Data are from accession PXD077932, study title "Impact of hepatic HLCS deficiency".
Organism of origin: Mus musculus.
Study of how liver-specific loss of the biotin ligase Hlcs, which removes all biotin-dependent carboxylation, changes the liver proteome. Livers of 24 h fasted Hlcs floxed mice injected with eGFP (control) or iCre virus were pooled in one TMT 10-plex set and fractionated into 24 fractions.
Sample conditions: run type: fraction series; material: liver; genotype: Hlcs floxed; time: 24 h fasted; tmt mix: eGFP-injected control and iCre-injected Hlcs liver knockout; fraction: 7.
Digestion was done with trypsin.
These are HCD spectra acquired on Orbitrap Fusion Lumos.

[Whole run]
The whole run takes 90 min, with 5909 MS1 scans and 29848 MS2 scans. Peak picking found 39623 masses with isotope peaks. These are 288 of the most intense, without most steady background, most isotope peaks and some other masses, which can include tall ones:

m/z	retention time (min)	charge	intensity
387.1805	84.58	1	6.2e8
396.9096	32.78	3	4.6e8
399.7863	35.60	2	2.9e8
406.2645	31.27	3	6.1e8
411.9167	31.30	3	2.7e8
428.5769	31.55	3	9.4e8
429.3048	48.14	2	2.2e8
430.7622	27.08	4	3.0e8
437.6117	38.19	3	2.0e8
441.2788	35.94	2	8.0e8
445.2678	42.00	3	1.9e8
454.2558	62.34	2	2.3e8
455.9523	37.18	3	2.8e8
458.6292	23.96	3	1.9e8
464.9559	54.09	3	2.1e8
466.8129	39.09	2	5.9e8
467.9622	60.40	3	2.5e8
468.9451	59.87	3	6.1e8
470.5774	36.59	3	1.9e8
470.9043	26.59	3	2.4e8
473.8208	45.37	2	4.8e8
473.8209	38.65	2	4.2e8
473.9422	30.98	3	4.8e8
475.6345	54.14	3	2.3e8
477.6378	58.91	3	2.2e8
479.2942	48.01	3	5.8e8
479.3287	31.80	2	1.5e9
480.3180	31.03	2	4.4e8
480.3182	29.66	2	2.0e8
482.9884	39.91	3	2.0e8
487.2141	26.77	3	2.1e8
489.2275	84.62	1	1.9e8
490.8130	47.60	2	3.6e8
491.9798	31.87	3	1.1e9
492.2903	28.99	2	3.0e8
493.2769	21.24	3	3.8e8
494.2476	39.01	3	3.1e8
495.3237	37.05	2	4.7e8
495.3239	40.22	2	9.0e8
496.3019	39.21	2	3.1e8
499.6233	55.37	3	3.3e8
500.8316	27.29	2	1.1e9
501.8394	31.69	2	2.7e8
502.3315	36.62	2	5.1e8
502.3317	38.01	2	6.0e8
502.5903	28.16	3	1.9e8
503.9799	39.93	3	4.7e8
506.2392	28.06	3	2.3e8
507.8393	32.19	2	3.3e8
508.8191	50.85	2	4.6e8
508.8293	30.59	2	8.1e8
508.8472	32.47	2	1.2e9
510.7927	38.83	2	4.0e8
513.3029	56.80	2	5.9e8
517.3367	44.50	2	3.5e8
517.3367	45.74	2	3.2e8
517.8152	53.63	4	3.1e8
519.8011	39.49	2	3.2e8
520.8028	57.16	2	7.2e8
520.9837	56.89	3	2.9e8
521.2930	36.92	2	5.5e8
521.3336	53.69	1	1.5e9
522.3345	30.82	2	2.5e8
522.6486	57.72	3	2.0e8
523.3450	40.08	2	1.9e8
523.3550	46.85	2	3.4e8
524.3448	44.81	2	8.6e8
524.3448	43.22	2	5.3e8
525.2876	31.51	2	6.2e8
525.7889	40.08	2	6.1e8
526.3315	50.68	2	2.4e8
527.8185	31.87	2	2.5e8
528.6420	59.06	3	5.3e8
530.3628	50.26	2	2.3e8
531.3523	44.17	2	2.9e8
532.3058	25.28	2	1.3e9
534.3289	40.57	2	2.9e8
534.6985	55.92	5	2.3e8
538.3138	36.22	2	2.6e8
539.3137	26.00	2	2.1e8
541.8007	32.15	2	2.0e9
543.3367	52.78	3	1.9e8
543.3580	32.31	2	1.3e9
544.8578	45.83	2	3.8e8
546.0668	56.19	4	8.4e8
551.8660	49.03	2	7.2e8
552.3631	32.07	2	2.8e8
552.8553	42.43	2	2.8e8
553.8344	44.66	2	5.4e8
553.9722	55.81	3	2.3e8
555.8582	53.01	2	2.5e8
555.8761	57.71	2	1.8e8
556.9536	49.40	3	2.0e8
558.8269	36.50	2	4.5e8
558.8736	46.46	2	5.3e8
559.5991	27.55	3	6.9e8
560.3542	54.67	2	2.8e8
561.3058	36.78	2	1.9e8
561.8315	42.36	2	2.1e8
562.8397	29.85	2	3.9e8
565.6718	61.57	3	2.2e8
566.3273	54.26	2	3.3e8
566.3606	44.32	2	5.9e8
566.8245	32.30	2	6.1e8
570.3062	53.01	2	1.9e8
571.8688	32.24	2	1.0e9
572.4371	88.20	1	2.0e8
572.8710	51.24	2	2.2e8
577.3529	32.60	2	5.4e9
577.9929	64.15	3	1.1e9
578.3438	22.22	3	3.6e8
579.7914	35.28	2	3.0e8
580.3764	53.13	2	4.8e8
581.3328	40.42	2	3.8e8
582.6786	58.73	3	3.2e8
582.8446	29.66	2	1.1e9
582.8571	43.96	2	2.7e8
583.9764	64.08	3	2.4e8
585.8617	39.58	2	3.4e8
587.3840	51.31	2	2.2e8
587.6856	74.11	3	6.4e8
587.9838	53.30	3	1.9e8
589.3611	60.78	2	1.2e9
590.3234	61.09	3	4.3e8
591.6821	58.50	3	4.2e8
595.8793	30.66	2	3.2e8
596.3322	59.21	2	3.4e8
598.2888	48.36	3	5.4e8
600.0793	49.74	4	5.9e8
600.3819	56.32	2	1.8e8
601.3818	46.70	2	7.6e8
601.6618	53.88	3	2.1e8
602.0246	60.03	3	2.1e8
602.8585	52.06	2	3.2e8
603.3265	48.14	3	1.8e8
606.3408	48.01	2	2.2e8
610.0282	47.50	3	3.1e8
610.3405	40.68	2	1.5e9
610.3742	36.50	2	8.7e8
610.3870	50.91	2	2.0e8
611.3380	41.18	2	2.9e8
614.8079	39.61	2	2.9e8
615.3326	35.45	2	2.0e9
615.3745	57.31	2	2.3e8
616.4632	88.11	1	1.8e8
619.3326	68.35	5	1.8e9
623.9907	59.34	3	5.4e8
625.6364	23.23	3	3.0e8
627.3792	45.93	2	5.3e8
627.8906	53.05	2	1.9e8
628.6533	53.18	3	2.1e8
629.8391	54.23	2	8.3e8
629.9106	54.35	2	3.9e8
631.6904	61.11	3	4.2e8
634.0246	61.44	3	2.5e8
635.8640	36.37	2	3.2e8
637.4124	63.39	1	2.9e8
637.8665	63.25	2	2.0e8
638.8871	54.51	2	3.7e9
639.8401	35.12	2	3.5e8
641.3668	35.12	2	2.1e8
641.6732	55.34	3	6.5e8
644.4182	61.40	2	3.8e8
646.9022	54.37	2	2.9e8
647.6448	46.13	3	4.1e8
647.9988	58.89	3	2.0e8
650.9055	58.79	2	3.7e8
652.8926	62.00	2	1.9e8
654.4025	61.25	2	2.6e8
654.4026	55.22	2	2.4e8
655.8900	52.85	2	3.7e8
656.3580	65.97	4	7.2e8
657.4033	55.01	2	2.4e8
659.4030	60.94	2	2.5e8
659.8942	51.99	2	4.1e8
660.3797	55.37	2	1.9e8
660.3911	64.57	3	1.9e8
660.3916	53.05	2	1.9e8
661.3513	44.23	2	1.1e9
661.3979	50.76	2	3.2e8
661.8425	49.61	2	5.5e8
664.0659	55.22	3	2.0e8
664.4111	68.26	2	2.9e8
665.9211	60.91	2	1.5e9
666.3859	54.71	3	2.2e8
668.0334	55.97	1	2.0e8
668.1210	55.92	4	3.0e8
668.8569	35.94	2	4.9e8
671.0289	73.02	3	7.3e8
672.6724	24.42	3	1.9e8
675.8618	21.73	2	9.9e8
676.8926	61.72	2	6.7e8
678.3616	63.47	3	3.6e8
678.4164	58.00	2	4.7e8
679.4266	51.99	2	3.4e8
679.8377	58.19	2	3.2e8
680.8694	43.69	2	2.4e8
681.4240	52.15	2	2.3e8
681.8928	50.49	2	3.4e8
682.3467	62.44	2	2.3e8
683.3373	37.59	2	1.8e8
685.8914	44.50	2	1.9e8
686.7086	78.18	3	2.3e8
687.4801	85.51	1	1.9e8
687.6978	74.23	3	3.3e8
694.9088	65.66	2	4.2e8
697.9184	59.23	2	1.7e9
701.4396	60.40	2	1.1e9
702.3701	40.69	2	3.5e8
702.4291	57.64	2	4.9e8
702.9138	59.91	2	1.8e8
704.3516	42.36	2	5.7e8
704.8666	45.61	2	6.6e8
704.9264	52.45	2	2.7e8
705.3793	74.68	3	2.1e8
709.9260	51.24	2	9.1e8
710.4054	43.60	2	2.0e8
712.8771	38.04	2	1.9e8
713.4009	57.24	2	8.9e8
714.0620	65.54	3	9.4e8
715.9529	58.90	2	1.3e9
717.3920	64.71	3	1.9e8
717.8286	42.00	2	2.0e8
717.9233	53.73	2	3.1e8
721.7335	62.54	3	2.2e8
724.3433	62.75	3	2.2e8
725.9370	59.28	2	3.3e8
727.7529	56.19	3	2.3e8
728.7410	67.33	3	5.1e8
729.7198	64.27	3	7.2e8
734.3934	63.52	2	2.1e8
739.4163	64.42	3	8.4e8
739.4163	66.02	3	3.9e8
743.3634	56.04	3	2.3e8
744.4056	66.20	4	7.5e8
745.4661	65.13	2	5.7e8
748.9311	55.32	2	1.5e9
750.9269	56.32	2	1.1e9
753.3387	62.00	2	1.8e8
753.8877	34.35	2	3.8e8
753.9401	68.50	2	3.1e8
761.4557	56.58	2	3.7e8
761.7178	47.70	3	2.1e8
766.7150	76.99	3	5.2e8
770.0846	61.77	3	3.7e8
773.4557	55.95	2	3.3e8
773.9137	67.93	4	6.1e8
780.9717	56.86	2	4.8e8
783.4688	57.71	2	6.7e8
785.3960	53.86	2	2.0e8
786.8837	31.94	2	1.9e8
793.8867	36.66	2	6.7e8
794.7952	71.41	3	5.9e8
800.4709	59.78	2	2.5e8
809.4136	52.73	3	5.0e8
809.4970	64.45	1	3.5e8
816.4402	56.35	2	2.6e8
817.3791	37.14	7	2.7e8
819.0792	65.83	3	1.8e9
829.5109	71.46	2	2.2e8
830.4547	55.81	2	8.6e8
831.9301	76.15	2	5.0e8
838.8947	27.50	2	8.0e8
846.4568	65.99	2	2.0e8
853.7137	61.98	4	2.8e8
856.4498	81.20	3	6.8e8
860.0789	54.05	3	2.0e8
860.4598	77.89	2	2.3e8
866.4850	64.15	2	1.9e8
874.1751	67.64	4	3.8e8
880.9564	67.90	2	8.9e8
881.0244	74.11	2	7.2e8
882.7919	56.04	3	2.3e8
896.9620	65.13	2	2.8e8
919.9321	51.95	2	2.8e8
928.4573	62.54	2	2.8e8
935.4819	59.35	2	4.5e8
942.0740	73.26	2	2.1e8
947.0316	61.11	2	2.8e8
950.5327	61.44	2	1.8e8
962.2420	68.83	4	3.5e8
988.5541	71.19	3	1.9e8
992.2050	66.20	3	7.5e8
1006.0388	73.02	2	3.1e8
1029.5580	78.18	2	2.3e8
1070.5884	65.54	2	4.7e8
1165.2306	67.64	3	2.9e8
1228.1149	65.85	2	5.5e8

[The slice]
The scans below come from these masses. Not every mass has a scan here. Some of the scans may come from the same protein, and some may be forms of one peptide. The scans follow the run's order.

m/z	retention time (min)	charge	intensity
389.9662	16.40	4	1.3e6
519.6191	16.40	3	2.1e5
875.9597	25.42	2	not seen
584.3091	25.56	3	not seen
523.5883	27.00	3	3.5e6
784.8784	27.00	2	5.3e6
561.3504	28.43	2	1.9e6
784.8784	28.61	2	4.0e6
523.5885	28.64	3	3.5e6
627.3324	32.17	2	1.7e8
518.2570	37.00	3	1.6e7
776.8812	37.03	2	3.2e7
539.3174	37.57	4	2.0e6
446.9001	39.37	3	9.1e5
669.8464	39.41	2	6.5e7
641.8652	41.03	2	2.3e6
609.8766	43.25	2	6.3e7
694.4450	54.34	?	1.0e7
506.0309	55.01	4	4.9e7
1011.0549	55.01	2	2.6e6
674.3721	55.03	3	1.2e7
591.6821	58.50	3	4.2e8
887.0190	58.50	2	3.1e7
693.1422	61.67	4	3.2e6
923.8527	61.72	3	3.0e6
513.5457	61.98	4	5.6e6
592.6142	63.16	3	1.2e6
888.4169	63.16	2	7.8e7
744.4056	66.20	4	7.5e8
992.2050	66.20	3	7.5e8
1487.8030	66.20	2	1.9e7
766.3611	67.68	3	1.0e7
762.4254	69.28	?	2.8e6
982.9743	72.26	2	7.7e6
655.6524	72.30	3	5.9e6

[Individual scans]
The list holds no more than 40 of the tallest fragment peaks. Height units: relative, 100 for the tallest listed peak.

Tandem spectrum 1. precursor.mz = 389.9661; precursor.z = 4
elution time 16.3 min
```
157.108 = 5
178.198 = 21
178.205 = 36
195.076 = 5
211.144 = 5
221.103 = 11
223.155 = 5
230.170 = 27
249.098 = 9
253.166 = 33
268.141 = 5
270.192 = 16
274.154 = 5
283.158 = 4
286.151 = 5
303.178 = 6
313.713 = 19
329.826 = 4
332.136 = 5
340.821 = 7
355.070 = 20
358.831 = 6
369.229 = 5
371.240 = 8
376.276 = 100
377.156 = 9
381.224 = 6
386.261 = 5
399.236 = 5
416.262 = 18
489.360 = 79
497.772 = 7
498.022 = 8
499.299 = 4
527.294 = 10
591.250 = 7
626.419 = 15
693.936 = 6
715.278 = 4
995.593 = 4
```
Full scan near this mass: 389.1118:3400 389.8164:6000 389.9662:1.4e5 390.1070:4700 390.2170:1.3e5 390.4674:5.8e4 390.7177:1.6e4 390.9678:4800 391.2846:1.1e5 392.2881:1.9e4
Peak identities: y1 +K[+229.1629] 376.276 | y2 +L 489.360 | y3 +H 626.419 | y3²⁺ 313.713 | b2 +LR 270.192 | b3 +E 399.236 | b4 +Q 527.294 | y4-NH3²⁺ 369.229 | b2-NH3 253.166 | b3-H2O 381.224 | a3 371.240 | a4 499.299 | internal-RE-H2O 268.141 | internal-RE 286.151 | cleaved tag 230.170
Ranking:
1. LREQM[+15.9949]EQHLK[+229.1629] | 99%
Protein: Medium-chain acyl-CoA ligase ACSF2, mitochondrial (Acsf2, Q8VCW8)

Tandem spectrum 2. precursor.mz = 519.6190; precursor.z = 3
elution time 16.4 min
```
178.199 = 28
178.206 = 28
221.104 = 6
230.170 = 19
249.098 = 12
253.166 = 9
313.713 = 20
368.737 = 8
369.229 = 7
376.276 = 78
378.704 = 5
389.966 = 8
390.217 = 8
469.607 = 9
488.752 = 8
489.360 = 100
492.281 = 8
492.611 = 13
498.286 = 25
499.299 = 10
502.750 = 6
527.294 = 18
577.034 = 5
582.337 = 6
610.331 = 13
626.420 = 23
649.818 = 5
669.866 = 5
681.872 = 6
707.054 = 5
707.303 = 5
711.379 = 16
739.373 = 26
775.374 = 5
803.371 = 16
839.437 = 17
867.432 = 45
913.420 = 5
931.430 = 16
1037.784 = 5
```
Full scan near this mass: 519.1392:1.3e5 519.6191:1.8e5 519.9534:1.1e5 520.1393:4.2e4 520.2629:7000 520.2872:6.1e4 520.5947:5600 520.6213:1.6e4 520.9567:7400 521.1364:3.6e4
Same neutral mass as scan 1, at another charge and at about the same time. The peaks in common include scan 1's b4, y1, y2, y3 and y3²⁺.
Peak identities: y1 +K[+229.1629] 376.276 | y2 +L 489.360 | y3 +H 626.420 | y3²⁺ 313.713 | b4 527.294 | b6 +M[+15.9949]E 803.371 | b7 +Q 931.430 | y4-NH3²⁺ 369.229 | b2-NH3 253.166 | b5-CH4SO 610.331 | b6-CH4SO 739.373 | b7-CH4SO 867.432 | b7-H2O 913.420 | a4 499.299 | a6 775.374 | parent-CH4SO³⁺ 498.286 | cleaved tag 230.170
Ranking:
1. LREQM[+15.9949]EQHLK[+229.1629] | 99%
Protein: Medium-chain acyl-CoA ligase ACSF2, mitochondrial (Acsf2, Q8VCW8)

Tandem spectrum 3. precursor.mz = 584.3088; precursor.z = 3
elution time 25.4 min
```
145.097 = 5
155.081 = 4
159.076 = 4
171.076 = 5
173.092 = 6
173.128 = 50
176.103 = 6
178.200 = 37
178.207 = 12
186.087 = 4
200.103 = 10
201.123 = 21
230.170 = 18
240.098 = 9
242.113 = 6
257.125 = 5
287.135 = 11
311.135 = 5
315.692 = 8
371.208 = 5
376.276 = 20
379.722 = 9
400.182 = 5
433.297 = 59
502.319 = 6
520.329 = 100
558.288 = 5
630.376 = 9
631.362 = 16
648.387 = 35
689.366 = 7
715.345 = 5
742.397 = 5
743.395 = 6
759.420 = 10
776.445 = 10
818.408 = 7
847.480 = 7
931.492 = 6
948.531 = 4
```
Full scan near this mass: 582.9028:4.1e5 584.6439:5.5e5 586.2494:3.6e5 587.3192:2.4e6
Peak identities: y1 +K[+229.1629] 376.276 | y2 +G 433.297 | y3 +S 520.329 | y4 +Q 648.387 | y5 +Q 776.445 | y6 +A 847.480 | y7 +T 948.531 | b2 +SL 201.123 | b6 558.288 | y3-H2O 502.319 | y4-H2O 630.376 | y4-NH3 631.362 | y4-H2O²⁺ 315.692 | y5-NH3 759.420 | y5-H2O²⁺ 379.722 | a2 173.128 | internal-AT-CO 145.097 | internal-AT-H2O 155.081 | internal-TG 159.076 | internal-AT 173.092 | internal-GQ 186.087 | internal-QA 200.103 | internal-QQ 257.125 | internal-TGQ 287.135 | cleaved tag 230.170
Ranking:
1. SLTGQASSATAQQSGK[+229.1629] | 99%
Protein: Acyl-CoA dehydrogenase family member 10 (Acad10, Q8K370)

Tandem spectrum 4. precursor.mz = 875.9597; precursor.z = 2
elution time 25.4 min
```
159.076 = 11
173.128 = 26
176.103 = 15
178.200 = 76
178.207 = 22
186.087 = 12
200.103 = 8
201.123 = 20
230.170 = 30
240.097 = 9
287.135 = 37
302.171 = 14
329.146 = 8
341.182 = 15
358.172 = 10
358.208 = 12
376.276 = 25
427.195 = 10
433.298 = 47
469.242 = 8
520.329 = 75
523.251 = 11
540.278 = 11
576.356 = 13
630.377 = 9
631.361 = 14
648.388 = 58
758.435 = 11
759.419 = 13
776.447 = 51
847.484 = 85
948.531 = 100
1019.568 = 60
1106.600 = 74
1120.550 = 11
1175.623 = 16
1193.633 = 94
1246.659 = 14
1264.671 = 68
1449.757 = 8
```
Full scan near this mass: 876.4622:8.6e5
Same neutral mass as scan 3, at another charge and at about the same time. The peaks in common include scan 3's b2, y1, y2, y3, y4, y5, y6 and y7.
Peak identities: y1 +K[+229.1629] 376.276 | y2 +G 433.298 | y3 +S 520.329 | y4 +Q 648.388 | y5 +Q 776.447 | y6 +A 847.484 | y7 +T 948.531 | y8 +A 1019.568 | y9 +S 1106.600 | y10 +S 1193.633 | y11 +A 1264.671 | y13 +GQ 1449.757 | b2 +SL 201.123 | b3 +T 302.171 | y4-H2O 630.377 | y4-NH3 631.361 | y5-H2O 758.435 | y5-NH3 759.419 | y10-H2O 1175.623 | y11-H2O 1246.659 | b4-H2O 341.182 | b5-H2O 469.242 | b6-H2O 540.278 | a2 173.128 | internal-TG 159.076 | internal-GQ 186.087 | internal-QA 200.103 | internal-TGQ 287.135 | internal-TGQA 358.172 | cleaved tag 230.170
Ranking:
1. SLTGQASSATAQQSGK[+229.1629] | 99%
Protein: Acyl-CoA dehydrogenase family member 10 (Acad10, Q8K370)

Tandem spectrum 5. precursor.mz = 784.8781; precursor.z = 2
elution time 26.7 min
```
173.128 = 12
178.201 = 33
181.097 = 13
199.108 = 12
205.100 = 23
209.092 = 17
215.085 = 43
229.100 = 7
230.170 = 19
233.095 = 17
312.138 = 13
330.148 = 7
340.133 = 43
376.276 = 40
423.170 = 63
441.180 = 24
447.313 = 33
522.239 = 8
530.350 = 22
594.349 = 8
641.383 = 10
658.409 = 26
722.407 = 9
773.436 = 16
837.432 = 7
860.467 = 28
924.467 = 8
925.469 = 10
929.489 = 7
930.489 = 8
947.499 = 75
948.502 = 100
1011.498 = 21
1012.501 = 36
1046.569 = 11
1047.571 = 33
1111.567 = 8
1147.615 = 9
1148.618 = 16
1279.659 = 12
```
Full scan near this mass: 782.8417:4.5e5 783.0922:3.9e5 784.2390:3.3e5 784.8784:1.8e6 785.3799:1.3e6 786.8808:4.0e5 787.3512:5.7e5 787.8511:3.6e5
Peak identities: y1 +K[+229.1629] 376.276 | y2 +A 447.313 | y3 +M[+15.9949] 594.349 | y4 +Q 722.407 | y5 +D 837.432 | y6 +S 924.467 | y7 +S 1011.498 | y3-CH4SO 530.350 | y4-CH4SO 658.409 | y5-CH4SO 773.436 | y6-CH4SO 860.467 | y7-CH4SO 947.499 | y8-CH4SO 1046.569 | y9-CH4SO 1147.615 | b2-H2O 209.092 | b3-H2O 340.133 | b4-H2O 441.180 | a2 199.108 | a3 330.148 | cleaved tag 230.170
Ranking:
1. EPMTVSSDQM[+15.9949]AK[+229.1629] | 99%
Protein: Carbonic anhydrase 3 (Ca3, P16015)

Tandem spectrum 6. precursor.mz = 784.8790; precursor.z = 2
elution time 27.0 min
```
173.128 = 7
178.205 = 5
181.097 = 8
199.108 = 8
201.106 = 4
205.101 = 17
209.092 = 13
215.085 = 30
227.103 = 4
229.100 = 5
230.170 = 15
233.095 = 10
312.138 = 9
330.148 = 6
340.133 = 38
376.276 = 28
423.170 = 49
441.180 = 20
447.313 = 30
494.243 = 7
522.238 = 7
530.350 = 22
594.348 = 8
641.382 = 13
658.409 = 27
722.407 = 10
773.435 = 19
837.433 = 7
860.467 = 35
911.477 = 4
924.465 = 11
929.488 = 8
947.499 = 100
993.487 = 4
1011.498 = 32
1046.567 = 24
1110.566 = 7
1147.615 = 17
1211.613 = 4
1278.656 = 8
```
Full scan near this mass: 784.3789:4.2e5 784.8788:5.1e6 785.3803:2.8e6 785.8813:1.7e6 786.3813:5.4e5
The same precursor as scan 5 and at about the same time. The peaks in common include scan 5's y1, y2, y3, y4, y5, y6 and y7.
Peak identities: y1 +K[+229.1629] 376.276 | y2 +A 447.313 | y3 +M[+15.9949] 594.348 | y4 +Q 722.407 | y5 +D 837.433 | y6 +S 924.465 | y7 +S 1011.498 | y8 +V 1110.566 | y9 +T 1211.613 | b2 +EP 227.103 | y3-CH4SO 530.350 | y4-CH4SO 658.409 | y5-CH4SO 773.435 | y6-CH4SO 860.467 | y7-CH4SO 947.499 | y7-H2O 993.487 | y8-CH4SO 1046.567 | y9-CH4SO 1147.615 | y10-CH4SO 1278.656 | b2-H2O 209.092 | b3-H2O 340.133 | b4-H2O 441.180 | a2 199.108 | a3 330.148 | cleaved tag 230.170
Ranking:
1. EPMTVSSDQM[+15.9949]AK[+229.1629] | 99%
Protein: Carbonic anhydrase 3 (Ca3, P16015)

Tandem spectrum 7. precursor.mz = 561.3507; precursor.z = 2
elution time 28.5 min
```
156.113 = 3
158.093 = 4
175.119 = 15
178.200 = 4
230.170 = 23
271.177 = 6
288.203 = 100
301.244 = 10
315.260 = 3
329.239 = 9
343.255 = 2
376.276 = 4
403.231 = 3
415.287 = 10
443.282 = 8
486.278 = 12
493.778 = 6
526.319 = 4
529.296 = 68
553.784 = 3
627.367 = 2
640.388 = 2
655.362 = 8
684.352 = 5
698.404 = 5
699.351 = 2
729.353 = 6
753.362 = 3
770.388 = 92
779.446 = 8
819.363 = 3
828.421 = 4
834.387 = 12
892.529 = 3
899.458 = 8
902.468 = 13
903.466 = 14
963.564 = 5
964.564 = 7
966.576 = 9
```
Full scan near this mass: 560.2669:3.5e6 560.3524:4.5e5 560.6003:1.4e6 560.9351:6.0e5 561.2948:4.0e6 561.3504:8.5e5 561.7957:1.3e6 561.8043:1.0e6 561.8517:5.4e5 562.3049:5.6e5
Peak identities: y1 +K[+229.1629] 376.276 | y6 779.446 | b1 +[+229.1629]-I 343.255 | a1 315.260 | cleaved tag 230.170
Ranking:
1. [+229.1629]-ISGTASK[+229.1629] | 85%
Protein: Lipoyl amidotransferase LIPT1, mitochondrial (Lipt1, Q8VCM4)

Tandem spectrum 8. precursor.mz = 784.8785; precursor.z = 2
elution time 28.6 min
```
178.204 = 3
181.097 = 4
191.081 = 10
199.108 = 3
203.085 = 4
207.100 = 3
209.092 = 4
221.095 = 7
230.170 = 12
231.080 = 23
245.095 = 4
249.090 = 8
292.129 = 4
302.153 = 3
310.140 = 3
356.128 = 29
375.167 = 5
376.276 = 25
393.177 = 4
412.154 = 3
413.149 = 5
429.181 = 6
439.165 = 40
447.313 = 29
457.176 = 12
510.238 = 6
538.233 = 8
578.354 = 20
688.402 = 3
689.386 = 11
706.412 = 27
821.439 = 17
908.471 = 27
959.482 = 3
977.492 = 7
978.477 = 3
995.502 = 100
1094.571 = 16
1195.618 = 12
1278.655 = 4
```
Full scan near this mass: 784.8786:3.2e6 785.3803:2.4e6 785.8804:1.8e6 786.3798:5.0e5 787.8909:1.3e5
Peak identities: y1 +K[+229.1629] 376.276 | y2 +A 447.313 | y3 +M 578.354 | y4 +Q 706.412 | y5 +D 821.439 | y6 +S 908.471 | y7 +S 995.502 | y8 +V 1094.571 | y9 +T 1195.618 | y4-H2O 688.402 | y4-NH3 689.386 | y7-H2O 977.492 | y7-NH3 978.477 | y10-CH4SO 1278.655 | b2-H2O 209.092 | b3-CH4SO 310.140 | b3-H2O 356.128 | b4-H2O 457.176 | a2 199.108 | internal-MA 203.085 | internal-M[+15.9949]T-CO 221.095 | internal-M[+15.9949]T-H2O 231.080 | internal-PM[+15.9949] 245.095 | internal-M[+15.9949]T 249.090 | cleaved tag 230.170
Ranking:
1. EPM[+15.9949]TVSSDQMAK[+229.1629] | 99%
Protein: Carbonic anhydrase 3 (Ca3, P16015)

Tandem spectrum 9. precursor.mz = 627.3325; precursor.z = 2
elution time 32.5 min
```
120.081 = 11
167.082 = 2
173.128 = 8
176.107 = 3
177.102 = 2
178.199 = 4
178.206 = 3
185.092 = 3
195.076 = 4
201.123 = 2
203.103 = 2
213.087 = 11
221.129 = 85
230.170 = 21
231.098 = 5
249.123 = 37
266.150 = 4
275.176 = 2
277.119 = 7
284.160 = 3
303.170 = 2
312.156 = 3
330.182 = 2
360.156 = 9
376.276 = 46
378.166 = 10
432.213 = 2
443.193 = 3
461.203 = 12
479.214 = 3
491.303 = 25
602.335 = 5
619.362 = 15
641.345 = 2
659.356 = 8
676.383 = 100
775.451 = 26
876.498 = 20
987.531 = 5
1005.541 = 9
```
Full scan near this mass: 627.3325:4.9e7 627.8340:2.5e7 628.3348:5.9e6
Peak identities: y1 +K[+229.1629] 376.276 | y2 +D 491.303 | y3 +Q 619.362 | y4 +G 676.383 | y5 +V 775.451 | y6 +T 876.498 | y7 +E 1005.541 | b2 +TF 249.123 | b3 +E 378.166 | b4 +T 479.214 | y3-NH3 602.335 | y4-NH3 659.356 | y4-NH3²⁺ 330.182 | y7-H2O 987.531 | b3-H2O 360.156 | b4-H2O 461.203 | a2 221.129 | internal-TV-CO 173.128 | internal-TV 201.123 | internal-ET-CO 203.103 | internal-ET-H2O 213.087 | internal-ET 231.098 | internal-FE 277.119 | immonium F 120.081 | cleaved tag 230.170
Ranking:
1. TFETVGQDK[+229.1629] | 99%
Protein: Medium-chain acyl-CoA ligase ACSF2, mitochondrial (Acsf2, Q8VCW8)

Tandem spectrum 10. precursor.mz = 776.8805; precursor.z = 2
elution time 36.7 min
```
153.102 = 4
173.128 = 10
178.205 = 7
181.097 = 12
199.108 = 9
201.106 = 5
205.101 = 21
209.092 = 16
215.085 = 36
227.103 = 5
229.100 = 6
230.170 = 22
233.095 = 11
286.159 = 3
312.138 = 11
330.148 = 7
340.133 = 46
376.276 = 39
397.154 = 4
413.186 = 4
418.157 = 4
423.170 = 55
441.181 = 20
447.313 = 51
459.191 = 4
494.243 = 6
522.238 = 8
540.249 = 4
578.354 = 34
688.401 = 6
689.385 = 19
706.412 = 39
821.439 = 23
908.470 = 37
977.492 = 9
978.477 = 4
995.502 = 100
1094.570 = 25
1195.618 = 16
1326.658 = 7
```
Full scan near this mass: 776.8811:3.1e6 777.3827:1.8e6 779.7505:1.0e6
Relative to scan 5, the neutral mass is about 16.00 Da lighter. The peaks in common include scan 5's y1 and y2. Shifted by that mass: that scan's y3 to 578.354, y4 to 706.412, y5 to 821.439, y6 to 908.470, y7 to 995.502.
Peak identities: y1 +K[+229.1629] 376.276 | y2 +A 447.313 | y3 +M 578.354 | y4 +Q 706.412 | y5 +D 821.439 | y6 +S 908.470 | y7 +S 995.502 | y8 +V 1094.570 | y9 +T 1195.618 | y10 +M 1326.658 | b2 +EP 227.103 | b4 +MT 459.191 | y4-H2O 688.401 | y4-NH3 689.385 | y7-H2O 977.492 | y7-NH3 978.477 | b2-H2O 209.092 | b3-H2O 340.133 | b4-H2O 441.181 | b5-H2O 540.249 | a2 199.108 | a3 330.148 | internal-PM-CO 201.106 | internal-MT-CO 205.101 | internal-MT-H2O 215.085 | internal-PM 229.100 | internal-MT 233.095 | internal-SSDQ 418.157 | cleaved tag 230.170
Ranking:
1. EPMTVSSDQMAK[+229.1629] | 99%
Protein: Carbonic anhydrase 3 (Ca3, P16015)

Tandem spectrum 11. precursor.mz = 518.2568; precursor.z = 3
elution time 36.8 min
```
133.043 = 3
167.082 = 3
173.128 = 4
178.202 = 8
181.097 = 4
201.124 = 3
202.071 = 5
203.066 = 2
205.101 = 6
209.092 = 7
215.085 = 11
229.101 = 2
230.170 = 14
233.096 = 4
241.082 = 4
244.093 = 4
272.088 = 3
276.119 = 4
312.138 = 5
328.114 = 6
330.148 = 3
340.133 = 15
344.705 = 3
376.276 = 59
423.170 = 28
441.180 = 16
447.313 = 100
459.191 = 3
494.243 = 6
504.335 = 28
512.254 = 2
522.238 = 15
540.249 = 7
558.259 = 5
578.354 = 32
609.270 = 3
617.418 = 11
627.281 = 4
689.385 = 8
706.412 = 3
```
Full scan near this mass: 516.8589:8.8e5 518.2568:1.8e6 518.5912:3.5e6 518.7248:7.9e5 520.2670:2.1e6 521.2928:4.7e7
The same neutral mass as scan 10, at another charge and at about the same time. The peaks in common include that scan's b4, y1, y2, y3 and y4.
Peak identities: y1 +K[+229.1629] 376.276 | y2 +A 447.313 | y3 +M 578.354 | y4 +Q 706.412 | b4 459.191 | b5 +V 558.259 | y4-NH3 689.385 | b2-H2O 209.092 | b3-H2O 340.133 | b4-H2O 441.180 | b5-H2O 540.249 | b6-H2O 627.281 | a3 330.148 | parent-H2O³⁺ 512.254 | internal-TV-CO 173.128 | internal-TV 201.124 | internal-SD 203.066 | internal-MT-CO 205.101 | internal-MT-H2O 215.085 | internal-PM 229.101 | internal-MT 233.096 | internal-DQ 244.093 | cleaved tag 230.170
Ranking:
1. EPMTVSSDQMAK[+229.1629] | 99%
Protein: Carbonic anhydrase 3 (Ca3, P16015)

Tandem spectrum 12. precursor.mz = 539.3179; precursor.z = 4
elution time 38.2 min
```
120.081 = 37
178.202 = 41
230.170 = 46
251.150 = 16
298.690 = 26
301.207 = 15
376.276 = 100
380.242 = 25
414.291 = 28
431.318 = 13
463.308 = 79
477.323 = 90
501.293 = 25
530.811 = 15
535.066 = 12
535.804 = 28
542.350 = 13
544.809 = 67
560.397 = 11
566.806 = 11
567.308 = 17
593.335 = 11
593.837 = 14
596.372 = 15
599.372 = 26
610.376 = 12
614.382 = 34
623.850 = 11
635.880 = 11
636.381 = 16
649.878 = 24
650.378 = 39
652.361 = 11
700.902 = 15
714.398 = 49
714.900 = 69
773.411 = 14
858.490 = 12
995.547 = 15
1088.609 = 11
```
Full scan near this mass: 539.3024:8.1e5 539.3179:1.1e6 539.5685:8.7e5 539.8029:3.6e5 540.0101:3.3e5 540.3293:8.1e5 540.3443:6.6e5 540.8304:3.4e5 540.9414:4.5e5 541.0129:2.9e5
Peak identities: y1 +K[+229.1629] 376.276 | y2 +T 477.323 | y3 +H 614.382 | b3²⁺ +[+229.1629]-K[+229.1629]GD 380.242 | b5²⁺ +NQ 501.293 | b6 +S 1088.609 | b6²⁺ 544.809 | b7²⁺ +P 593.335 | b8²⁺ +I 649.878 | b9²⁺ +E 714.398 | y3-H2O 596.372 | y3-H2O²⁺ 298.690 | b6-H2O²⁺ 535.804 | parent-NH3⁴⁺ 535.066 | internal-LH 251.150 | cleaved tag 230.170 | b7²⁺ 13C 593.837 | b9²⁺ 13C 714.900
Ranking:
1. [+229.1629]-K[+229.1629]GDNQSPIELHTK[+229.1629] | 99%
Protein: Carbonic anhydrase 3 (Ca3, P16015)

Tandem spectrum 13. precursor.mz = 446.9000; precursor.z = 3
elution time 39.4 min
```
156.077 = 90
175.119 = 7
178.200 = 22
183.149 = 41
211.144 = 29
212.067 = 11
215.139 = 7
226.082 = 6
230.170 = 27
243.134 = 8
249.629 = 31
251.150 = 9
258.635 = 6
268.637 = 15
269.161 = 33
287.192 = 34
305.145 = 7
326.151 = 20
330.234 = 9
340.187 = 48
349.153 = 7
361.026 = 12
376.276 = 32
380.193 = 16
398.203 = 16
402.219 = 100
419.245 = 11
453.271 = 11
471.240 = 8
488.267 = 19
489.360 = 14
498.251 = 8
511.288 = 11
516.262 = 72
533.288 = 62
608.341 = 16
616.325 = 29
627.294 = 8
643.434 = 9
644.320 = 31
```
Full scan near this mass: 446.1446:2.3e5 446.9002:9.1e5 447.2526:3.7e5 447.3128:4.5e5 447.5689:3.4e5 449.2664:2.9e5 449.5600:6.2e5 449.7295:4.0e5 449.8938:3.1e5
Peak identities: y1 +H 156.077 | y2 +L 269.161 | y3 +E 398.203 | y4 +I 511.288 | y5 +P 608.341 | b1 +[+229.1629]-G 287.192 | b2 +D 402.219 | b3 +N 516.262 | b4 +Q 644.320 | y2-H2O 251.150 | y3-H2O 380.193 | b3-H2O 498.251 | b4-NH3 627.294 | a3 488.267 | a4 616.325 | internal-PI-CO 183.149 | internal-PI 211.144 | internal-IE-CO 215.139 | internal-IE 243.134 | internal-PIE 340.187 | internal-PIEL 453.271 | cleaved tag 230.170
Ranking:
1. [+229.1629]-GDNQSPIELH | 99%
Protein: Carbonic anhydrase 3 (Ca3, P16015)

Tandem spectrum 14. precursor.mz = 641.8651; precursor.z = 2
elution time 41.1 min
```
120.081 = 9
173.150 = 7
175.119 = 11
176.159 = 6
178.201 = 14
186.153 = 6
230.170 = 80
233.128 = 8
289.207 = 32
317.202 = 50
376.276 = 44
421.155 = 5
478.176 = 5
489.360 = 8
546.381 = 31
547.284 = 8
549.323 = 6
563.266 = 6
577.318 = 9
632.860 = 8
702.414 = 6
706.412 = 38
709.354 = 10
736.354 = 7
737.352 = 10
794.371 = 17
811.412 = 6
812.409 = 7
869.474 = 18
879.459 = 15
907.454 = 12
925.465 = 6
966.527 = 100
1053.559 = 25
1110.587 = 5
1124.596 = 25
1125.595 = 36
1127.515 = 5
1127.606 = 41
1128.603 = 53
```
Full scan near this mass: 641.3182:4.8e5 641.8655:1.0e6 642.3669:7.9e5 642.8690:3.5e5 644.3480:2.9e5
Peak identities: y1 +K[+229.1629] 376.276 | y2 +I 489.360 | y3 +G 546.381 | y4 +C[+57.0215] 706.412 | y5 +Y 869.474 | y6 +P 966.527 | b1 +[+229.1629]-S 317.202 | b3 +PY 577.318 | b4 +C[+57.0215] 737.352 | b5 +G 794.371 | b6 +I 907.454 | a1 289.207 | a3 549.323 | a4 709.354 | a6 879.459 | parent-H2O²⁺ 632.860 | internal-PYC[+57.0215] 421.155 | internal-PYC[+57.0215]G 478.176 | cleaved tag 230.170
Ranking:
1. [+229.1629]-SPYC[+57.0215]GIK[+229.1629] | 99%
Protein: Lipoyl amidotransferase LIPT1, mitochondrial (Lipt1, Q8VCM4)

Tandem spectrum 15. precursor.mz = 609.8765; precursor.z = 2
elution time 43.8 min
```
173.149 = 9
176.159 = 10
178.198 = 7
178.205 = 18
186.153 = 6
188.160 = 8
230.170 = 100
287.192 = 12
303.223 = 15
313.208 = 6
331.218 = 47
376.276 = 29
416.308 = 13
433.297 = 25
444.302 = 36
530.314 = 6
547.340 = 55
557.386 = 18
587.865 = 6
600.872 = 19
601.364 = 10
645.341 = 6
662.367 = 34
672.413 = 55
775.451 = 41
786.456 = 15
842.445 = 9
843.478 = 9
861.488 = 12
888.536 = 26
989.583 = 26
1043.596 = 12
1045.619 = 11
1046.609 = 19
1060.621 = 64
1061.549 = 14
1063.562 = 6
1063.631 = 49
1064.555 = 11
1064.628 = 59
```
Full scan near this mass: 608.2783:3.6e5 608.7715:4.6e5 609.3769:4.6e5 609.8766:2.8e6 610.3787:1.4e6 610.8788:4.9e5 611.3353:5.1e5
Peak identities: y1 +K[+229.1629] 376.276 | y2 +G 433.297 | y3 +N 547.340 | y4 +N[+0.9840] 662.367 | y5 +L 775.451 | y6 +I 888.536 | b1 +[+229.1629]-T 331.218 | b2 +I 444.302 | b3 +L 557.386 | b4 +N[+0.9840] 672.413 | b5 +N 786.456 | b6 +G 843.478 | y3-NH3 530.314 | y4-NH3 645.341 | a1 303.223 | a2 416.308 | parent-H2O²⁺ 600.872 | parent-NH3²⁺ 601.364 | cleaved tag 230.170
Ranking:
1. [+229.1629]-TILN[+0.9840]NGK[+229.1629] | 99%
Protein: Carbonic anhydrase 3 (Ca3, P16015)

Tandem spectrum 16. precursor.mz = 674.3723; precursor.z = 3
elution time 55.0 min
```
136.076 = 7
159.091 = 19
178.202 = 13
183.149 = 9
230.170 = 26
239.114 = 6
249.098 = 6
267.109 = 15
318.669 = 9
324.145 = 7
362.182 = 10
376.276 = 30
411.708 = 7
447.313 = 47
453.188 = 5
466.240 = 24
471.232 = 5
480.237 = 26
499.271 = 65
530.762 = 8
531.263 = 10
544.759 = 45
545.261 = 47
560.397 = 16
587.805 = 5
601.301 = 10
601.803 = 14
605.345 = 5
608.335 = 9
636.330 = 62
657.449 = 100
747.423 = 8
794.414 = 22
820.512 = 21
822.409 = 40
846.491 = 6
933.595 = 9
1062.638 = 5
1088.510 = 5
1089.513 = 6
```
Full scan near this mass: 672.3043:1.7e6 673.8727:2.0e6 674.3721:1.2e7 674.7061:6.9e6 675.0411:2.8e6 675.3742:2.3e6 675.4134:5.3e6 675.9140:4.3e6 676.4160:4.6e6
Peak identities: y1 +K[+229.1629] 376.276 | y2 +A 447.313 | y3 +I 560.397 | y4 +P 657.449 | y5 +Y 820.512 | y6 +L 933.595 | y7 +E 1062.638 | b3 +[+229.1629]-GPD 499.271 | b4 +H 636.330 | b4²⁺ 318.669 | b5 +W 822.409 | b5²⁺ 411.708 | b6²⁺ +H 480.237 | b7 +E 1088.510 | b7²⁺ 544.759 | b8²⁺ +L 601.301 | b6-H2O²⁺ 471.232 | a4 608.335 | a5 794.414 | internal-HE-CO 239.114 | internal-HE-H2O 249.098 | internal-HE 267.109 | internal-HW 324.145 | internal-WHE 453.188 | immonium Y 136.076 | immonium W 159.091 | cleaved tag 230.170 | b7²⁺ 13C 545.261 | b8²⁺ 13C 601.803 | b7 13C 1089.513
Ranking:
1. [+229.1629]-GPDHWHELYPIAK[+229.1629] | 99%
Protein: Carbonic anhydrase 3 (Ca3, P16015)

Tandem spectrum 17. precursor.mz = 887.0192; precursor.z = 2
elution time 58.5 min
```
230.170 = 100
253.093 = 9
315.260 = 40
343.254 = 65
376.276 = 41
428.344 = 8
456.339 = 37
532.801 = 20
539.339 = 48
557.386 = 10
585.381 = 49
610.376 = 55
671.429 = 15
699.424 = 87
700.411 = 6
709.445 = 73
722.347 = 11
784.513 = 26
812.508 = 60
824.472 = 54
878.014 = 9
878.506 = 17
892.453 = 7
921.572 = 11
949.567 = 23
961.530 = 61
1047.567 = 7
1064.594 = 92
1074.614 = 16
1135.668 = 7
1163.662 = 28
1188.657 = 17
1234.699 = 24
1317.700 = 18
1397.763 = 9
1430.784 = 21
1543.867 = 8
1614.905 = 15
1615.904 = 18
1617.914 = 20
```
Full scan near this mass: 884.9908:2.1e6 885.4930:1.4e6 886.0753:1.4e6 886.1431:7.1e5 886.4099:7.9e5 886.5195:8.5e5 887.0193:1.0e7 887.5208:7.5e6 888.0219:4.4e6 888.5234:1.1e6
Peak identities: y1 +K[+229.1629] 376.276 | y2 +Y 539.339 | y3 +A 610.376 | y4 +V 709.445 | y5 +D 824.472 | y6 +H 961.530 | y7 +L 1074.614 | y8 +N 1188.657 | y9 +E 1317.700 | y10 +I 1430.784 | b1 +[+229.1629]-I 343.254 | b2 +I 456.339 | b3 +E 585.381 | b4 +N 699.424 | b5 +L 812.508 | b6 +H 949.567 | b7 +D 1064.594 | b7²⁺ 532.801 | b8 +V 1163.662 | b9 +A 1234.699 | b10 +Y 1397.763 | b7-NH3 1047.567 | a1 315.260 | a2 428.344 | a3 557.386 | a4 671.429 | a5 784.513 | a6 921.572 | a8 1135.668 | parent-H2O²⁺ 878.014 | parent-NH3²⁺ 878.506 | internal-HD 253.093 | cleaved tag 230.170
Ranking:
1. [+229.1629]-IIENLHDVAYK[+229.1629] | 99%
Protein: Cytochrome b-c1 complex subunit 2, mitochondrial (Uqcrc2, Q9DB77)

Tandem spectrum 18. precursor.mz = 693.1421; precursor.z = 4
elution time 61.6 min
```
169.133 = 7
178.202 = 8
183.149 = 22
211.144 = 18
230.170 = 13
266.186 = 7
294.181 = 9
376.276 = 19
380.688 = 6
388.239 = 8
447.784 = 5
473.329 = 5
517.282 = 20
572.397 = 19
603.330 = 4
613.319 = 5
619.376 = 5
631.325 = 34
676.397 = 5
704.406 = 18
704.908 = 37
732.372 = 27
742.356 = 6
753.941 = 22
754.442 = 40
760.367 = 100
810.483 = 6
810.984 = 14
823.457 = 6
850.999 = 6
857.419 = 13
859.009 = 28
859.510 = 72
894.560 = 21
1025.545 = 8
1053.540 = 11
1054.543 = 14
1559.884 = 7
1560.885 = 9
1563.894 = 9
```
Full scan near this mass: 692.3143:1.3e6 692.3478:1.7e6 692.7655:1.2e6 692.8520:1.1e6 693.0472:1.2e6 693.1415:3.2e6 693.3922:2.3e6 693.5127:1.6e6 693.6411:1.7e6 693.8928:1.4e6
Peak identities: y1 +K[+229.1629] 376.276 | y3 +PV 572.397 | y6 +PPQ 894.560 | y6²⁺ 447.784 | y10²⁺ 704.406 | y11²⁺ +V 753.941 | y12²⁺ +L 810.483 | y13²⁺ +P 859.009 | b2 +[+229.1629]-SA 388.239 | b3 +E 517.282 | b4 +N 631.325 | b5 +E 760.367 | b6 +P 857.419 | b8 +PV 1053.540 | b4-H2O 613.319 | b5-H2O 742.356 | a4 603.330 | a5 732.372 | a8 1025.545 | internal-PL-CO 183.149 | internal-PL 211.144 | internal-PPV 294.181 | cleaved tag 230.170 | y11²⁺ 13C 754.442 | b8 13C 1054.543
Ranking:
1. [+229.1629]-SAENEPPVPLVGNWRPPQPVK[+229.1629] | 99%
Protein: Carbonic anhydrase 3 (Ca3, P16015)

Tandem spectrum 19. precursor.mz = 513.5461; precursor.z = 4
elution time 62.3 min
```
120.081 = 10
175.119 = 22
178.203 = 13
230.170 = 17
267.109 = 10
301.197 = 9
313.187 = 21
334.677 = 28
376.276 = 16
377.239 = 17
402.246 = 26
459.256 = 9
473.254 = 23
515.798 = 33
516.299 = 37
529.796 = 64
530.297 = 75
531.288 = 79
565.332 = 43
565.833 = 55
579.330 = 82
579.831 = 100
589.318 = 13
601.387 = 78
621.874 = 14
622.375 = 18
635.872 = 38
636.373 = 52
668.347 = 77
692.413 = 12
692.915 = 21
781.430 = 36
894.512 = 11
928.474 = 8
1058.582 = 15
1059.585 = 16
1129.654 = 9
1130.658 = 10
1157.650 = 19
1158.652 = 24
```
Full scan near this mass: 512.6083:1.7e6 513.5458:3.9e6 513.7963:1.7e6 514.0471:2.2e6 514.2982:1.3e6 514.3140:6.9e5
Peak identities: y1 +R 175.119 | y3 +NI 402.246 | y4 +E 531.288 | y5 +H 668.347 | y5²⁺ 334.677 | y6 +L 781.430 | y7 +I 894.512 | b1 +[+229.1629]-F 377.239 | b3 +PD 589.318 | b6²⁺ +REA 473.254 | b7 +L 1058.582 | b7²⁺ 529.796 | b8 +V 1157.650 | b8²⁺ 579.330 | b9²⁺ +I 635.872 | b10²⁺ +L 692.413 | b6-NH3 928.474 | a8 1129.654 | internal-HE 267.109 | immonium F 120.081 | cleaved tag 230.170 | b7²⁺ 13C 530.297 | b8²⁺ 13C 579.831 | b9²⁺ 13C 636.373 | b10²⁺ 13C 692.915 | b7 13C 1059.585 | a8 13C 1130.658 | b8 13C 1158.652
Ranking:
1. [+229.1629]-FPDREALVILHENIR | 99%
Protein: Medium-chain acyl-CoA ligase ACSF2, mitochondrial (Acsf2, Q8VCW8)

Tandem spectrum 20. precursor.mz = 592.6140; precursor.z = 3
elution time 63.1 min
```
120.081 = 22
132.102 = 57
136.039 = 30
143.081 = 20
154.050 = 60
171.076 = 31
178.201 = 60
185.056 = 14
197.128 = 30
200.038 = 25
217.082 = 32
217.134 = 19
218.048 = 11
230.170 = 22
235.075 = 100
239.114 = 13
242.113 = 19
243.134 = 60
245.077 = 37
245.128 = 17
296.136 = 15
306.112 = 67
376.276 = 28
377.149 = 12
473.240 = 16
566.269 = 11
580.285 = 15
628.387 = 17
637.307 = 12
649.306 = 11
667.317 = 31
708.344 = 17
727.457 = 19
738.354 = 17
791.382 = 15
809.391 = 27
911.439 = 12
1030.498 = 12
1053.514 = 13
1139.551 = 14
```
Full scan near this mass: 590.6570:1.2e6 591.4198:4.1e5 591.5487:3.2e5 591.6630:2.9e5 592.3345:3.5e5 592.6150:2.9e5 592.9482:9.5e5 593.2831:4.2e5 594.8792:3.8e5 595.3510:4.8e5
Peak identities: y1 +L 132.102 | b2 +SM[+15.9949] 235.075 | b3 +A 306.112 | b4 +A 377.149 | y2-H2O 243.134 | b2-CH4SO 171.076 | b3-CH4SO 242.113 | internal-GHT 296.136 | internal-PFLD 473.240 | immonium F 120.081
Ranking:
1. SM[+15.9949]AASGNLGHTPFLDEL | 85%
Protein: Cytochrome b-c1 complex subunit 2, mitochondrial (Uqcrc2, Q9DB77)

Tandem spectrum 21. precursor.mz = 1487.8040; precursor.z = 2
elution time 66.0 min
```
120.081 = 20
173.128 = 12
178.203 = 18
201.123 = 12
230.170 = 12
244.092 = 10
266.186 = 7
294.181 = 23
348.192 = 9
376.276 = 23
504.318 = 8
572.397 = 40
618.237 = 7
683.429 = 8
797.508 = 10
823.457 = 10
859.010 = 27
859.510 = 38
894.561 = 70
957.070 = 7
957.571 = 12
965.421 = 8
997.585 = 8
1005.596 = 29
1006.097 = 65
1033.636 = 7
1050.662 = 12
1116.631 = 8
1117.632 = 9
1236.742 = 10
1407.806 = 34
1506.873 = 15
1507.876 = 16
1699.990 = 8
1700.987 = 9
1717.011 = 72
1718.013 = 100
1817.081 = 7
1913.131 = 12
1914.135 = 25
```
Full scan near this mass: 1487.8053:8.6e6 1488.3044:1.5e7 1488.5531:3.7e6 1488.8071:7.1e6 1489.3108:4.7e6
Relative to scan 18, the neutral mass is about 205.05 Da heavier. Recurring here: that scan's y1, y3, y6 and y13²⁺. Shifted by that mass: that scan's b5 to 965.421 (b9 here).
Peak identities: y1 +K[+229.1629] 376.276 | y3 +PV 572.397 | y5 +PQ 797.508 | y6 +P 894.561 | y7 +R 1050.662 | y8 +W 1236.742 | y10 +GN 1407.806 | y11 +V 1506.873 | y13 +PL 1717.011 | y13²⁺ 859.010 | y15 +PV 1913.131 | y15²⁺ 957.070 | y16²⁺ +P 1005.596 | b2 +SL 201.123 | b3 +F 348.192 | b9 965.421 | y4-NH3 683.429 | y7-NH3 1033.636 | y13-NH3 1699.990 | a2 173.128 | internal-EN 244.092 | internal-PPV 294.181 | internal-PPVPL 504.318 | immonium F 120.081 | cleaved tag 230.170 | y13²⁺ 13C 859.510 | y15²⁺ 13C 957.571 | y16²⁺ 13C 1006.097 | y11 13C 1507.876 | y13-NH3 13C 1700.987 | y13 13C 1718.013 | y15 13C 1914.135
Ranking:
1. SLFSSAENEPPVPLVGNWRPPQPVK[+229.1629] | 99%
Protein: Carbonic anhydrase 3 (Ca3, P16015)

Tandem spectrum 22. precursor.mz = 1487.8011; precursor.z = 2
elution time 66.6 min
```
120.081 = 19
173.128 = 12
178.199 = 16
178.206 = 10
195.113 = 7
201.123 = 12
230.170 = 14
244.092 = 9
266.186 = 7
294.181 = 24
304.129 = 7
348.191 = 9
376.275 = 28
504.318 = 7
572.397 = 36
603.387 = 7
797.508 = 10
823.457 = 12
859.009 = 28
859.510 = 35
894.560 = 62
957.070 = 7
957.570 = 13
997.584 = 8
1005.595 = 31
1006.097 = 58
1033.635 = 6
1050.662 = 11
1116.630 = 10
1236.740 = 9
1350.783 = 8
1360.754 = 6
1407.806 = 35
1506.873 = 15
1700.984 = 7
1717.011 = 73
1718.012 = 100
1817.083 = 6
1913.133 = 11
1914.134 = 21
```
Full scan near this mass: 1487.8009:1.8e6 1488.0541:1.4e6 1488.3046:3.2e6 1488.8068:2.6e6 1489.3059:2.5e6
The same precursor as scan 21. Recurring here: scan 21's y8, y10, y11, y13, y13²⁺, y15, y15²⁺ and y16²⁺.
Peak identities: y1 +K[+229.1629] 376.275 | y3 +PV 572.397 | y5 +PQ 797.508 | y6 +P 894.560 | y7 +R 1050.662 | y8 +W 1236.740 | y9 +N 1350.783 | y10 +G 1407.806 | y11 +V 1506.873 | y13 +PL 1717.011 | y13²⁺ 859.009 | y15 +PV 1913.133 | y15²⁺ 957.070 | y16²⁺ +P 1005.595 | b2 +SL 201.123 | b3 +F 348.191 | y7-NH3 1033.635 | a2 173.128 | internal-PP 195.113 | internal-EN 244.092 | internal-PPV 294.181 | internal-PPVPL 504.318 | internal-PPVPLV 603.387 | immonium F 120.081 | cleaved tag 230.170 | y13²⁺ 13C 859.510 | y15²⁺ 13C 957.570 | y16²⁺ 13C 1006.097 | y13 13C 1718.012 | y15 13C 1914.134
Ranking:
1. SLFSSAENEPPVPLVGNWRPPQPVK[+229.1629] | 99%
Protein: Carbonic anhydrase 3 (Ca3, P16015)

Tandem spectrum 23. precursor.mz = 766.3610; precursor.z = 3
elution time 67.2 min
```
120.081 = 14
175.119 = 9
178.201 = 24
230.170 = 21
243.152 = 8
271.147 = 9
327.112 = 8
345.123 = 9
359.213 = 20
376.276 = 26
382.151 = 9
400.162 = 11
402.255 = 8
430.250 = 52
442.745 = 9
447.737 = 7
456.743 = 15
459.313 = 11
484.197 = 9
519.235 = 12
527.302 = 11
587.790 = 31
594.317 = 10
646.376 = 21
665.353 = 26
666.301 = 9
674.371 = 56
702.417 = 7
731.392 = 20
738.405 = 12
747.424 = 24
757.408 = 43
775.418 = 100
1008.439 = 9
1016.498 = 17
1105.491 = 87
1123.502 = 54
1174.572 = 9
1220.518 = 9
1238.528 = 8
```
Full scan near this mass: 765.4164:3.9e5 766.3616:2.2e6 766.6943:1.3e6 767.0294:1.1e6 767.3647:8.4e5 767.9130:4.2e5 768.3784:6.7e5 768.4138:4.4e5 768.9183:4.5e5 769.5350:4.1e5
Peak identities: y1 +R 175.119 | y4 +P[+15.9949]AC[+57.0215] 519.235 | y5 +F 666.301 | y9 1123.502 | y10 +D 1238.528 | b1 +[+229.1629]-E 359.213 | b2 +A 430.250 | b3 +P 527.302 | b4 +F 674.371 | b5 +T 775.418 | b6²⁺ +H 456.743 | b8 +FD 1174.572 | b8²⁺ 587.790 | y8-H2O 1008.439 | y9-H2O 1105.491 | y10-H2O 1220.518 | b5-H2O 757.408 | b6-H2O²⁺ 447.737 | a2 402.255 | a4 646.376 | a5 747.424 | internal-PSC[+57.0215]-H2O 327.112 | internal-PSC[+57.0215] 345.123 | internal-HFD 400.162 | immonium F 120.081 | cleaved tag 230.170
Ranking:
1. [+229.1629]-EAPFTHFDPSC[+57.0215]LFP[+15.9949]AC[+57.0215]R | 75%
Protein: Carbonic anhydrase 3 (Ca3, P16015), if the peptide is right

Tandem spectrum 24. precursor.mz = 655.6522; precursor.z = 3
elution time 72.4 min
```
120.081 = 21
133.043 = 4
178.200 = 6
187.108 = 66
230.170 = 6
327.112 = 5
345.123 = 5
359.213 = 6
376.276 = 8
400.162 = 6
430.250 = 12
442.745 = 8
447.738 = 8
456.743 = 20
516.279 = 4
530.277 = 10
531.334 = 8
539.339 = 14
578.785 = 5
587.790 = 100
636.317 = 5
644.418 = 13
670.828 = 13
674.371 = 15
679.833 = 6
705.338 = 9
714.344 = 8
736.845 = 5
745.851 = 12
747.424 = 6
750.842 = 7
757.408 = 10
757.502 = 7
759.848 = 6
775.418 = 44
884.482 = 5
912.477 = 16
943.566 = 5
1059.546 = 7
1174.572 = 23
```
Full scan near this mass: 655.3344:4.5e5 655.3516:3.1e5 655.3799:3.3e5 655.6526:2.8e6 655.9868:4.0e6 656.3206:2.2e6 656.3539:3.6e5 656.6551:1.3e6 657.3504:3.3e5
Peak identities: y2 +PA 187.108 | b1 +[+229.1629]-E 359.213 | b2 +A 430.250 | b4 +PF 674.371 | b5 +T 775.418 | b6 +H 912.477 | b6²⁺ 456.743 | b7 +F 1059.546 | b7²⁺ 530.277 | b8 +D 1174.572 | b8²⁺ 587.790 | b9²⁺ +P 636.317 | b10²⁺ +S 679.833 | b11²⁺ +C[+57.0215] 759.848 | b5-H2O 757.408 | b6-H2O²⁺ 447.738 | b8-H2O²⁺ 578.785 | b10-H2O²⁺ 670.828 | b11-H2O²⁺ 750.842 | a5 747.424 | a6 884.482 | internal-PSC[+57.0215]-H2O 327.112 | internal-PSC[+57.0215] 345.123 | internal-HFD 400.162 | immonium F 120.081 | immonium C(cam) 133.043 | cleaved tag 230.170
Ranking:
1. [+229.1629]-EAPFTHFDPSC[+57.0215]LFPA | 99%
Protein: Carbonic anhydrase 3 (Ca3, P16015)

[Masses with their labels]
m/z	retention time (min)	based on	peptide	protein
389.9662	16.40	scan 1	LREQM[+15.9949]EQHLK[+229.1629]	Acsf2
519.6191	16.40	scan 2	LREQM[+15.9949]EQHLK[+229.1629]	Acsf2
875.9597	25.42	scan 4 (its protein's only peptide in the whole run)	SLTGQASSATAQQSGK[+229.1629]	Acad10 (rests on one peptide)
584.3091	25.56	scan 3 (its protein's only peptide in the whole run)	SLTGQASSATAQQSGK[+229.1629]	Acad10 (rests on one peptide)
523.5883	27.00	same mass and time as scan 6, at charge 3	EPMTVSSDQM[+15.9949]AK[+229.1629]	Ca3
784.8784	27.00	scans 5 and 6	EPMTVSSDQM[+15.9949]AK[+229.1629]	Ca3
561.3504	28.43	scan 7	[+229.1629]-ISGTASK[+229.1629]	Lipt1
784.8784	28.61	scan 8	EPM[+15.9949]TVSSDQMAK[+229.1629]	Ca3
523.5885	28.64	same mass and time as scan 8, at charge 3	EPM[+15.9949]TVSSDQMAK[+229.1629]	Ca3
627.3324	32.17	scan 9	TFETVGQDK[+229.1629]	Acsf2
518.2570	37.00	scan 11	EPMTVSSDQMAK[+229.1629]	Ca3
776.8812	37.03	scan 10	EPMTVSSDQMAK[+229.1629]	Ca3
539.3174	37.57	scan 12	[+229.1629]-K[+229.1629]GDNQSPIELHTK[+229.1629]	Ca3
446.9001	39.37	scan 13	[+229.1629]-GDNQSPIELH	Ca3
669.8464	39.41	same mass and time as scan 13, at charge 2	[+229.1629]-GDNQSPIELH	Ca3
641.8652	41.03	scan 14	[+229.1629]-SPYC[+57.0215]GIK[+229.1629]	Lipt1
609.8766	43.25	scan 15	[+229.1629]-TILN[+0.9840]NGK[+229.1629]	Ca3
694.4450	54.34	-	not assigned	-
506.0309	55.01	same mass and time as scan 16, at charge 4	[+229.1629]-GPDHWHELYPIAK[+229.1629]	Ca3
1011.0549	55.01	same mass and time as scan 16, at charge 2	[+229.1629]-GPDHWHELYPIAK[+229.1629]	Ca3
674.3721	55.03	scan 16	[+229.1629]-GPDHWHELYPIAK[+229.1629]	Ca3
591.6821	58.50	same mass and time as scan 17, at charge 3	[+229.1629]-IIENLHDVAYK[+229.1629]	Uqcrc2
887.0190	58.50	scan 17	[+229.1629]-IIENLHDVAYK[+229.1629]	Uqcrc2
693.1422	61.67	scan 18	[+229.1629]-SAENEPPVPLVGNWRPPQPVK[+229.1629]	Ca3
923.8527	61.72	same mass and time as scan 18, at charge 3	[+229.1629]-SAENEPPVPLVGNWRPPQPVK[+229.1629]	Ca3
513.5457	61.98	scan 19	[+229.1629]-FPDREALVILHENIR	Acsf2
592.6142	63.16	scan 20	SM[+15.9949]AASGNLGHTPFLDEL	Uqcrc2
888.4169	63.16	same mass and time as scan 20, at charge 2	SM[+15.9949]AASGNLGHTPFLDEL	Uqcrc2
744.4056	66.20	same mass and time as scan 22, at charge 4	SLFSSAENEPPVPLVGNWRPPQPVK[+229.1629]	Ca3
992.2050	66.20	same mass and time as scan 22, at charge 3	SLFSSAENEPPVPLVGNWRPPQPVK[+229.1629]	Ca3
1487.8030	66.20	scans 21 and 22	SLFSSAENEPPVPLVGNWRPPQPVK[+229.1629]	Ca3
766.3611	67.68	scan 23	[+229.1629]-EAPFTHFDPSC[+57.0215]LFP[+15.9949]AC[+57.0215]R (uncertain)	Ca3, if the peptide is right
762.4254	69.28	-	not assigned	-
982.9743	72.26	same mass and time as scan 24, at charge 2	[+229.1629]-EAPFTHFDPSC[+57.0215]LFPA	Ca3
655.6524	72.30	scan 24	[+229.1629]-EAPFTHFDPSC[+57.0215]LFPA	Ca3

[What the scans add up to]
- Scans 1, 2, 9 and 19: 3 peptides of Medium-chain acyl-CoA ligase ACSF2, mitochondrial (Acsf2, Q8VCW8). These scans cover residues 85-99, 479-487 and 605-614 of its 615 residues.
- Scans 5, 6, 8, 10, 11, 12, 13, 15, 16, 18, 21, 22 and 24: 8 peptides of Carbonic anhydrase 3 (Ca3, P16015). These scans cover residues 12-36, 58-64, 172-186, 213-224 and 227-251 of its 260 residues. Scan 23 may belong here too.
- Scans 7 and 14: 2 peptides of Lipoyl amidotransferase LIPT1, mitochondrial (Lipt1, Q8VCM4). These scans cover residues 162-168 and 195-201 of its 373 residues.
- Scans 17 and 20: 2 peptides of Cytochrome b-c1 complex subunit 2, mitochondrial (Uqcrc2, Q9DB77). These scans cover residues 173-183 and 437-453 of its 453 residues.